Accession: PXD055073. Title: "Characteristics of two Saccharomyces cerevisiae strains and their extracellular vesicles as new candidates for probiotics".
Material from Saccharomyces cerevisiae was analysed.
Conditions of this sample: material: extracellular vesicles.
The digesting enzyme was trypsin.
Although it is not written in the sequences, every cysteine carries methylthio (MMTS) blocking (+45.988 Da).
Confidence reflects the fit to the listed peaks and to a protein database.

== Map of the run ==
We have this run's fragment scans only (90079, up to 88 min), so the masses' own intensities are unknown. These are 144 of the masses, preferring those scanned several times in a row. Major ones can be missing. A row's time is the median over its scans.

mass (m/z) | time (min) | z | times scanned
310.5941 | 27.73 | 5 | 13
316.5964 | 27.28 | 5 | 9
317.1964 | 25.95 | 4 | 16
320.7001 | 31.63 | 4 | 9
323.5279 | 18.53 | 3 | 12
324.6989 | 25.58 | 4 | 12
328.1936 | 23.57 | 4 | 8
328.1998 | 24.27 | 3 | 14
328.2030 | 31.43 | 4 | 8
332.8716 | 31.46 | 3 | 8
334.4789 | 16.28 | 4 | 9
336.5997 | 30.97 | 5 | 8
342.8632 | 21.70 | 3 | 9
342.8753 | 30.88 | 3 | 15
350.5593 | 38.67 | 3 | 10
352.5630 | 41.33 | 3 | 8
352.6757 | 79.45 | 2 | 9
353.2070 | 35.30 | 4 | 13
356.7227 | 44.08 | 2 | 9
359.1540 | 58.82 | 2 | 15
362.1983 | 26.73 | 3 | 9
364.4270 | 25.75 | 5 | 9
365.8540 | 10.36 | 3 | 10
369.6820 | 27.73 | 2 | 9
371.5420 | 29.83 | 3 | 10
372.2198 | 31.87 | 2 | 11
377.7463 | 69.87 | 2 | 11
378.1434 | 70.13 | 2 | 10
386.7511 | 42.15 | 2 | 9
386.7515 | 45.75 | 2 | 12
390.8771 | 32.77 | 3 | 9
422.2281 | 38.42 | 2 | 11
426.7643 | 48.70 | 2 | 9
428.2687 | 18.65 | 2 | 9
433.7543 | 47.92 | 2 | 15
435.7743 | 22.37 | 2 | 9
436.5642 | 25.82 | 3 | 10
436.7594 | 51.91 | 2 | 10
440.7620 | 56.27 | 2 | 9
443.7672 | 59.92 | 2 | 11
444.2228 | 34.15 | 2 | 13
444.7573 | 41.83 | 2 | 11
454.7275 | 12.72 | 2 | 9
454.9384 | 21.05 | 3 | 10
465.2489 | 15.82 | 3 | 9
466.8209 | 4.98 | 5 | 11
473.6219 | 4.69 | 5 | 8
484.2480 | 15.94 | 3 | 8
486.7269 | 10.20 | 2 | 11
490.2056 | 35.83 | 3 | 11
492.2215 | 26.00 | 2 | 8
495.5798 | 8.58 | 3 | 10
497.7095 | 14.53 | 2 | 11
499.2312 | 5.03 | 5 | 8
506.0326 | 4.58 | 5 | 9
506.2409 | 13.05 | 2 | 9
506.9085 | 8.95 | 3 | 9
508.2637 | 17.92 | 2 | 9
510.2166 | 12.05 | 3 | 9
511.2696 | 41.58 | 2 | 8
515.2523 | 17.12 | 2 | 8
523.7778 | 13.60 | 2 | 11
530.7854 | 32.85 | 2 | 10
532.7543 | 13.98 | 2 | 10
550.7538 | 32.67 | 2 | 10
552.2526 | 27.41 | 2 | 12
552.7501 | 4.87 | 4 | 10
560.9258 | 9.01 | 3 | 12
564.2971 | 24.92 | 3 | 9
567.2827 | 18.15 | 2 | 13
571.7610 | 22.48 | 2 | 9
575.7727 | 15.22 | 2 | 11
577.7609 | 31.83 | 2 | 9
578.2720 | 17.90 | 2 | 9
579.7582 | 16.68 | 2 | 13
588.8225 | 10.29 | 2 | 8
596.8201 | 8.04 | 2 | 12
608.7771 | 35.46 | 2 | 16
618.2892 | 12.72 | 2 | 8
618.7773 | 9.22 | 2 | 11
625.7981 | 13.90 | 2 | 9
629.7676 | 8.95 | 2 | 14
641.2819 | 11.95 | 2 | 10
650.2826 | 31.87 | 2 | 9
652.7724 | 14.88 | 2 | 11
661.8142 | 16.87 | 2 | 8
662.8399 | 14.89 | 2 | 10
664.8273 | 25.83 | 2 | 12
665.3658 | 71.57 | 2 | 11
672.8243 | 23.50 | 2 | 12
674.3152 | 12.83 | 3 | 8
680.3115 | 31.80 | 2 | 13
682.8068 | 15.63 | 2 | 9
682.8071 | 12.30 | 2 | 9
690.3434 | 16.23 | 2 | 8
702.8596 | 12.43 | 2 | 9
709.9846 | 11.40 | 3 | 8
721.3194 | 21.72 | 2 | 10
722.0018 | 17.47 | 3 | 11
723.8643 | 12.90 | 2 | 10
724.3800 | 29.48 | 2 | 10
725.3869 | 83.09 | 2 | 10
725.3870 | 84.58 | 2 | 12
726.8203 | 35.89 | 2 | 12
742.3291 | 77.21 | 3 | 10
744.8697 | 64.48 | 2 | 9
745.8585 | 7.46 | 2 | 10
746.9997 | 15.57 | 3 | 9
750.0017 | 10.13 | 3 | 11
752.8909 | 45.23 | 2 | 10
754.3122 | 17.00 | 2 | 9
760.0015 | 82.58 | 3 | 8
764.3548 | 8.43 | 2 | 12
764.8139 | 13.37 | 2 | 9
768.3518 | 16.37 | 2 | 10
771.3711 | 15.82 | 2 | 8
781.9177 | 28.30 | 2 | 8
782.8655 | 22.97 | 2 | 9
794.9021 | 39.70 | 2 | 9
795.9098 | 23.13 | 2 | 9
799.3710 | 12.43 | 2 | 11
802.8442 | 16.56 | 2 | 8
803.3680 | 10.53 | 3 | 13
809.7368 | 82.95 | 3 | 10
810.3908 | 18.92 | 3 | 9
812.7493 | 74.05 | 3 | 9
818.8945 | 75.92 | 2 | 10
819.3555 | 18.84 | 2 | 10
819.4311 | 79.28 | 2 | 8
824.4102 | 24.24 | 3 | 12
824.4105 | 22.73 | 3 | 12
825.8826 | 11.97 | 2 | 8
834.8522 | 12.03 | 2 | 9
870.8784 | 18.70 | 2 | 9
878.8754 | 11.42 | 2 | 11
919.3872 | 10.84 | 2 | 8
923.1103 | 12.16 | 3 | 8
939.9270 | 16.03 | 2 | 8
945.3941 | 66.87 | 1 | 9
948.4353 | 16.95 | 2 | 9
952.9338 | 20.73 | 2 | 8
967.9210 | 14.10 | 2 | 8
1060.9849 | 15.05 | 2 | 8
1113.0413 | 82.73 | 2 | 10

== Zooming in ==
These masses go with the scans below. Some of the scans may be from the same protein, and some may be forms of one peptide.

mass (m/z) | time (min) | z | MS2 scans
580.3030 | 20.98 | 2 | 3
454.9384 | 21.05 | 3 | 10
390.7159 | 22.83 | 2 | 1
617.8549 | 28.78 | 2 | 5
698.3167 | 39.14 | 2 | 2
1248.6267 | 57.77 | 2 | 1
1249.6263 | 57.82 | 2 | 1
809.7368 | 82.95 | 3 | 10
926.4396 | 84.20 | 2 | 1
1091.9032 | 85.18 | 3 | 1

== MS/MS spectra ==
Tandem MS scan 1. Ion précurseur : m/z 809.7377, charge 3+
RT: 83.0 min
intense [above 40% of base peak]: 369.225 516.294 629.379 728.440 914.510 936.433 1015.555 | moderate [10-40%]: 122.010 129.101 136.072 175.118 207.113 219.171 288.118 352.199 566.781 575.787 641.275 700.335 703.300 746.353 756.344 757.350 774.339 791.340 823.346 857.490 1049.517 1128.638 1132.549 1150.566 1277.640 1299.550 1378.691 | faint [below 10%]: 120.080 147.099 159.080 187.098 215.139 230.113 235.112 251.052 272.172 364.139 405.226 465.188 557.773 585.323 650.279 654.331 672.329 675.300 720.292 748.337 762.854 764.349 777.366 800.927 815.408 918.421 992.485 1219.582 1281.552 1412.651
What each peak is:
imm(F) 120.08
y1 175.12
a2 207.11
IT internal 215.14
b2 235.11
TC internal 251.05
y2 272.17
TGE internal 288.12
y3-NH3 352.20
ITC internal 364.14
y3 369.23
TCLT internal 465.19
y4 516.29
b10-H2O++ 566.78
b10++ 575.79
y5 629.38
b11-H2O++ 641.28
b11++ 650.28
y6 728.44
b13-H2O++ 748.34
b13++ 757.35
b7 823.35
y7 857.49
y8 914.51
b8-H2O 918.42
b8 936.43
y9 1015.56
b9 1049.52
y10 1128.64
b10-H2O 1132.55
b10 1150.57
y11 1277.64
b11-H2O 1281.55
b11 1299.55
y12 1378.69
b12 1412.65
Suggested sequence: AYTEKDDLITCLTGEVIFPPR
Assignment confidence: 0.99
From: Phosphatidylglycerol/phosphatidylinositol transfer protein (NPC2, Q12408)

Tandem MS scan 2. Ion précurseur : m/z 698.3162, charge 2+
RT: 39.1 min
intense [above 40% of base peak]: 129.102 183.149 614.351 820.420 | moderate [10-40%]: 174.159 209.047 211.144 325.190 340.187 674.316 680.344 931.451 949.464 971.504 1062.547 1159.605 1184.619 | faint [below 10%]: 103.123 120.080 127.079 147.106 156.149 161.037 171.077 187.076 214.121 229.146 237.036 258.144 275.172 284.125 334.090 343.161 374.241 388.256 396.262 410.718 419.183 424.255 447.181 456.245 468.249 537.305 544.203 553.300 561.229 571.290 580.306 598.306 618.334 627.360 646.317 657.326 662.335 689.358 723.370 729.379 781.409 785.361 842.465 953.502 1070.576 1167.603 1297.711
What each peak is:
y1-H2O 129.10
b2 237.04
EPG internal 284.13
b3 334.09
PIE internal 340.19
y3 374.24
y7++ 410.72
y4 537.31
PGEYN internal 561.23
y10++ 580.31
PGEYNI internal 674.32
y6 723.37
y7 820.42
y8-H2O 931.45
y8 949.46
y9 1062.55
y10 1159.61
Suggested sequence: SCPIEPGEYNIK
Assignment confidence: 0.99
From: Phosphatidylglycerol/phosphatidylinositol transfer protein (NPC2, Q12408)

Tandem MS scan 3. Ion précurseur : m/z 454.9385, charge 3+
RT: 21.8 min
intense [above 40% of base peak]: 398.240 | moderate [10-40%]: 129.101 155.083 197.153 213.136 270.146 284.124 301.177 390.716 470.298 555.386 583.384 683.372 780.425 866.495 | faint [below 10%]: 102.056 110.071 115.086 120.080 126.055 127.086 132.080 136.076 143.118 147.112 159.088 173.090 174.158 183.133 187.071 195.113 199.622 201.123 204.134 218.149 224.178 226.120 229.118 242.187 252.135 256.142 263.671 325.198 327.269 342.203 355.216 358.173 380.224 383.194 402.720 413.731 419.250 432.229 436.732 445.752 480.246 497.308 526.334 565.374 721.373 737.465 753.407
What each peak is:
imm(E) 102.06
PG-CO internal 127.09
y1-H2O 129.10
y1 147.11
PG internal 155.08
GE internal 187.07
PP internal 195.11
y4++ 199.62
VE-CO internal 201.12
y2 204.13
b2-H2O 224.18
VE internal 229.12
b2 242.19
PPG internal 252.14
PGE internal 284.12
IVE internal 342.20
PGEV internal 383.19
y8++ 390.72
y4 398.24
b4 470.30
PGEVP internal 480.25
y5 497.31
a5 555.39
b5-H2O 565.37
b5 583.38
y7 683.37
b7 737.47
y8 780.43
b8 866.50
Suggested sequence: KIVEIPGEVPPGK
Assignment confidence: 0.99
From: Phosphatidylglycerol/phosphatidylinositol transfer protein (NPC2, Q12408)

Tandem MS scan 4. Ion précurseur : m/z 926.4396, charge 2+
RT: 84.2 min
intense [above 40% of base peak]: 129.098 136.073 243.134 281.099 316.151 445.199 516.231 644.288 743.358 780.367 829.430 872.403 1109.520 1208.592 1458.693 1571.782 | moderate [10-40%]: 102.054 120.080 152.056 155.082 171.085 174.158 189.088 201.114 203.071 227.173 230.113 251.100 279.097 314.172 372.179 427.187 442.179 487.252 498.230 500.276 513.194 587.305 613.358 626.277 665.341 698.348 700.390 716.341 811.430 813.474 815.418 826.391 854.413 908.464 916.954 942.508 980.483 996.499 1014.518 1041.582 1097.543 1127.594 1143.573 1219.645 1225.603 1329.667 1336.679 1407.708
What each peak is:
imm(E) 102.05
LE internal 243.13
y2 281.10
LEA internal 314.17
b3 316.15
EEL internal 372.18
b4-H2O 427.19
b4 445.20
LKEE internal 500.28
b5 516.23
b6-H2O 626.28
b6 644.29
b7 743.36
y6 780.37
b8 872.40
y8 980.48
y9 1109.52
y10 1208.59
b12 1329.67
b13 1458.69
b14 1571.78
Suggested sequence: SDLEAQVESLKEELLC
Assignment confidence: 0.50
Runners-up: SDLEAQVESLKEELIC 0.50
The I/L forms fit the peaks equally well.

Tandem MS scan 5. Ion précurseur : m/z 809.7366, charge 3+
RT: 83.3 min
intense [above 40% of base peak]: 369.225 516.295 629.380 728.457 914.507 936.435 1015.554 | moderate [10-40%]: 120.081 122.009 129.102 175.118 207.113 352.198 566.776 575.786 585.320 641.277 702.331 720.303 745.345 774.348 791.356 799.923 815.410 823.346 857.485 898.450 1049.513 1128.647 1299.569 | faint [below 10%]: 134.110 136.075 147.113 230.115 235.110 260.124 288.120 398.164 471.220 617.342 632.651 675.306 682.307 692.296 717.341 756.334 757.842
The same precursor as scan 1 and at about the same time. Recurring here: that scan's y3, y4, y5, y6, y7, y8, y9 and y10.
What each peak is:
imm(F) 120.08
imm(Y) 136.08
y1 175.12
a2 207.11
b2 235.11
TGE internal 288.12
y3-NH3 352.20
y3 369.23
y4 516.30
b10-H2O++ 566.78
b10++ 575.79
y5 629.38
b11-H2O++ 641.28
y6 728.46
b7 823.35
y7 857.49
y8 914.51
b8 936.44
y9 1015.55
b9 1049.51
y10 1128.65
b11 1299.57
Suggested sequence: AYTEKDDLITCLTGEVIFPPR
Assignment confidence: 0.99
From: Phosphatidylglycerol/phosphatidylinositol transfer protein (NPC2, Q12408)

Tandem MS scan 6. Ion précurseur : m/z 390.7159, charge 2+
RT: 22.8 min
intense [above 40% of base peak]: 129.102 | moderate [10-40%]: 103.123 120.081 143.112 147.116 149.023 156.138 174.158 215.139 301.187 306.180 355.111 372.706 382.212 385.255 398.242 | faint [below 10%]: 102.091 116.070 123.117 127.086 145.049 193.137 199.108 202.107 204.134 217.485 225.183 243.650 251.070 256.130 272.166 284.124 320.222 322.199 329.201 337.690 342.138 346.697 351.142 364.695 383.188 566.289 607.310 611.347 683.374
Relative to scan 3, the neutral mass is about 582.38 Da lighter. Shared peaks include scan 3's y1, y2, y4 and y7. Moved by the same mass: that scan's b8 to 284.12 (b3 here).
What each peak is:
a2 127.09
y1-H2O 129.10
y1 147.12
y2 204.13
a3 256.13
b3 284.12
y3 301.19
b4 383.19
y4 398.24
y7 683.37
Suggested sequence: PGEVPPGK
Assignment confidence: 0.99
From: Phosphatidylglycerol/phosphatidylinositol transfer protein (NPC2, Q12408)

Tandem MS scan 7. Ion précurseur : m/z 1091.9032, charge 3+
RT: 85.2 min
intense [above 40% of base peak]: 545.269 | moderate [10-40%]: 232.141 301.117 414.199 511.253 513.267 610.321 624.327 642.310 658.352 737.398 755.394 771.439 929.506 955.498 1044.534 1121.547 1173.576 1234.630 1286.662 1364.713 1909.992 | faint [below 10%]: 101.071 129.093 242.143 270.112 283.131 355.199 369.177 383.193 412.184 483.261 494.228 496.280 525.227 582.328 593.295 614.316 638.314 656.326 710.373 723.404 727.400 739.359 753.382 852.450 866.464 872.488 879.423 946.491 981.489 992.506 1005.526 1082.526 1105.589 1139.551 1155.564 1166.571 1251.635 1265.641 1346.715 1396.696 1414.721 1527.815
What each peak is:
imm(Q) 101.07
y2 232.14
b3 301.12
VPGD internal 369.18
PGDI internal 383.19
PANE internal 412.18
b4 414.20
PGDIL internal 496.28
PANEV internal 511.25
b5 513.27
y5 545.27
PANEVV internal 610.32
a6 614.32
b6 642.31
y6 658.35
a7 727.40
b7 755.39
y7 771.44
b8 852.45
y8 872.49
y9 929.51
y18-H2O++ 946.49
y18++ 955.50
y10 1044.53
y11-H2O 1155.56
b11 1166.57
y11 1173.58
y24-NH3++ 1251.64
b12 1265.64
y12 1286.66
b13 1364.71
y13 1414.72
y14 1527.82
y18 1909.99
Suggested sequence: DGQLVEIPANEVVPGDILQLEDGTIIPTDGR
Assignment confidence: 0.99
From: Plasma membrane ATPase (PMA1, A6ZUY5)

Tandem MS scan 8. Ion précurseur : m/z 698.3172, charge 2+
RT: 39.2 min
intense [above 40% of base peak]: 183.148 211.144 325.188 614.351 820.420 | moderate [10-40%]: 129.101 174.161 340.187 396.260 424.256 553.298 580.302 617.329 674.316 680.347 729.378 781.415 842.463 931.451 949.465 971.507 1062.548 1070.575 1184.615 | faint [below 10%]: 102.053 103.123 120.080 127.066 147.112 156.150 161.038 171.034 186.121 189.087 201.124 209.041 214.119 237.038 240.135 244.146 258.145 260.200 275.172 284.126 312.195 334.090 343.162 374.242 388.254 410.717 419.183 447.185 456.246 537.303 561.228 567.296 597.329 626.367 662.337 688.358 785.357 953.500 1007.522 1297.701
The same precursor as scan 2 and at about the same time. The peaks in common include that scan's b3, y3, y4, y7, y7++, y8, y9 and y10++.
What each peak is:
y1-H2O 129.10
y1 147.11
a2 209.04
b2 237.04
y2 260.20
EPG internal 284.13
b3 334.09
PIE internal 340.19
y3 374.24
y7++ 410.72
y4 537.30
PGEYN internal 561.23
y10++ 580.30
PGEYNI internal 674.32
y7 820.42
y8-H2O 931.45
y8 949.47
y9 1062.55
Suggested sequence: SCPIEPGEYNIK
Assignment confidence: 0.99
From: Phosphatidylglycerol/phosphatidylinositol transfer protein (NPC2, Q12408)

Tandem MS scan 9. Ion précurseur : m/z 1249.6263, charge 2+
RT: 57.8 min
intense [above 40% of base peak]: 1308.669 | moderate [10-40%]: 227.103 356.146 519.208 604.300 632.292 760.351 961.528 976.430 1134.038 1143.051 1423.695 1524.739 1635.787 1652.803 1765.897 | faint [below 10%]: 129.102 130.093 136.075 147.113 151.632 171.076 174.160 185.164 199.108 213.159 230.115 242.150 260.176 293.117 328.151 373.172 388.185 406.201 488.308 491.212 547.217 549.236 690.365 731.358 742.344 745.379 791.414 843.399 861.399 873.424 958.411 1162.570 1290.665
What each peak is:
y1-H2O 129.10
imm(Y) 136.08
y1 147.11
a2 185.16
PE-CO internal 199.11
b2 213.16
PE internal 227.10
QT internal 230.12
LQ internal 242.15
PEE internal 356.15
y4 488.31
PEEY internal 519.21
PEEYL internal 632.29
y6 690.37
b6 731.36
PEEYLQ internal 760.35
y7 791.41
y9 961.53
y20-NH3++ 1134.04
y12-H2O 1290.67
y12 1308.67
y13 1423.70
y14 1524.74
y15-NH3 1635.79
y15 1652.80
y16 1765.90
Suggested sequence: LVPEEYLQTDPSYGLTSDEVLK selected as M+2
Assignment confidence: 0.99
From: Plasma membrane ATPase (PMA1, A6ZUY5)

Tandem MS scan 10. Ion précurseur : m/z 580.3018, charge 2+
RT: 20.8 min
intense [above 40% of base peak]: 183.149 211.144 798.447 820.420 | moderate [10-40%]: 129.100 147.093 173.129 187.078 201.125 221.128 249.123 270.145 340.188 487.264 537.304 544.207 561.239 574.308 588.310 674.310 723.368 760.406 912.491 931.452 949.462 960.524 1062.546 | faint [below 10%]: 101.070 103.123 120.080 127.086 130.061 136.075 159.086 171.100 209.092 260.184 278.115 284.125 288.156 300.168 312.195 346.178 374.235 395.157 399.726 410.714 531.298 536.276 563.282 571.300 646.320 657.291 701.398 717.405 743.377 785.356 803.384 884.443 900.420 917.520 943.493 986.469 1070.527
Relative to scan 2, the neutral mass is about 236.03 Da lighter. The peaks in common include scan 2's y4, y6, y7, y7++, y8 and y9.
What each peak is:
imm(Y) 136.08
a2 183.15
b2 211.14
YN internal 278.12
EPG internal 284.13
a3 312.20
b3 340.19
y7++ 410.71
y4 537.30
precursor-H2O++ 571.30
PGEYNI internal 674.31
y6 723.37
y7 820.42
y8-H2O 931.45
y8 949.46
y9 1062.55
Suggested sequence: PIEPGEYNIK
Assignment confidence: 0.99
From: Phosphatidylglycerol/phosphatidylinositol transfer protein (NPC2, Q12408)

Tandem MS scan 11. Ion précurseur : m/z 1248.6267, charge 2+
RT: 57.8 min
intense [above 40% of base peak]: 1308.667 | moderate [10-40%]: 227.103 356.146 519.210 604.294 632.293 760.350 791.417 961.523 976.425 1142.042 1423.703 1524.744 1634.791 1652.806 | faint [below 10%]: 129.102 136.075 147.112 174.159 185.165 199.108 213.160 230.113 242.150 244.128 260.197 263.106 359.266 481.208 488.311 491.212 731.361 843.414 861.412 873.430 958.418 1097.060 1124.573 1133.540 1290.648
What each peak is:
y1-H2O 129.10
imm(Y) 136.08
y1 147.11
a2 185.17
PE-CO internal 199.11
b2 213.16
PE internal 227.10
QT internal 230.11
LQ internal 242.15
y2 260.20
PEE internal 356.15
y3 359.27
y4 488.31
PEEY internal 519.21
PEEYL internal 632.29
b6 731.36
PEEYLQ internal 760.35
y7 791.42
y9 961.52
y10 1124.57
y20-H2O++ 1133.54
y12-H2O 1290.65
y12 1308.67
y13 1423.70
y14 1524.74
y15-H2O 1634.79
y15 1652.81
Suggested sequence: LVPEEYLQTDPSYGLTSDEVLK
Assignment confidence: 0.99
From: Plasma membrane ATPase (PMA1, A6ZUY5)

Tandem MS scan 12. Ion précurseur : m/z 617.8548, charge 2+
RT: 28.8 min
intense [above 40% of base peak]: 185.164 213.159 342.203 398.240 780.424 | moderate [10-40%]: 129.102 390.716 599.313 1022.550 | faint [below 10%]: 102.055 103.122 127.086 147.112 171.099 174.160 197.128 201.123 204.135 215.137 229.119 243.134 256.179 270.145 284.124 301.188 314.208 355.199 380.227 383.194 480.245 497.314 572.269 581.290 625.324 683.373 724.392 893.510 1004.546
Relative to scan 3, this peptide measures about 128.10 Da lighter. Recurring here: that scan's y1, y2, y4, y7, y8 and y8++. Shifted by that mass: that scan's b4 to 342.20 (b3 here).
What each peak is:
imm(E) 102.06
y1-H2O 129.10
y1 147.11
a2 185.16
VP internal 197.13
VE-CO internal 201.12
y2 204.14
b2 213.16
EI-CO internal 215.14
VE internal 229.12
EI internal 243.13
PGE internal 284.12
y3 301.19
a3 314.21
b3 342.20
y4-H2O 380.23
PGEV internal 383.19
y8++ 390.72
y4 398.24
PGEVP internal 480.25
y7 683.37
y8 780.42
y9 893.51
y10-H2O 1004.55
y10 1022.55
Suggested sequence: IVEIPGEVPPGK
Assignment confidence: 0.99
From: Phosphatidylglycerol/phosphatidylinositol transfer protein (NPC2, Q12408)

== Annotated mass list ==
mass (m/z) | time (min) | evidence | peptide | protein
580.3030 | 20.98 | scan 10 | PIEPGEYNIK | NPC2
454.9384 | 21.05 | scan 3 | KIVEIPGEVPPGK | NPC2
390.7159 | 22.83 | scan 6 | PGEVPPGK | NPC2
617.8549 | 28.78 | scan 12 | IVEIPGEVPPGK | NPC2
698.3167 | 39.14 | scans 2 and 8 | SCPIEPGEYNIK | NPC2
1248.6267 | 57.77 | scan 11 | LVPEEYLQTDPSYGLTSDEVLK | PMA1
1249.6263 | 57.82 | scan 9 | LVPEEYLQTDPSYGLTSDEVLK selected as M+2 | PMA1
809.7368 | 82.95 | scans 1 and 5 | AYTEKDDLITCLTGEVIFPPR | NPC2
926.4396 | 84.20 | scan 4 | SDLEAQVESLKEELLC (I or L uncertain) | -
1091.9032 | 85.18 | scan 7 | DGQLVEIPANEVVPGDILQLEDGTIIPTDGR | PMA1

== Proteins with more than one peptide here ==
- Scans 1, 2, 3, 5, 6, 8, 10 and 12: 6 peptides of Phosphatidylglycerol/phosphatidylinositol transfer protein (NPC2, Q12408). These scans cover residues 122-146 and 153-173 of its 173 residues.
- Scans 7, 9 and 11: 2 peptides of Plasma membrane ATPase (PMA1, A6ZUY5). These scans cover residues 74-95 and 185-215 of its 918 residues.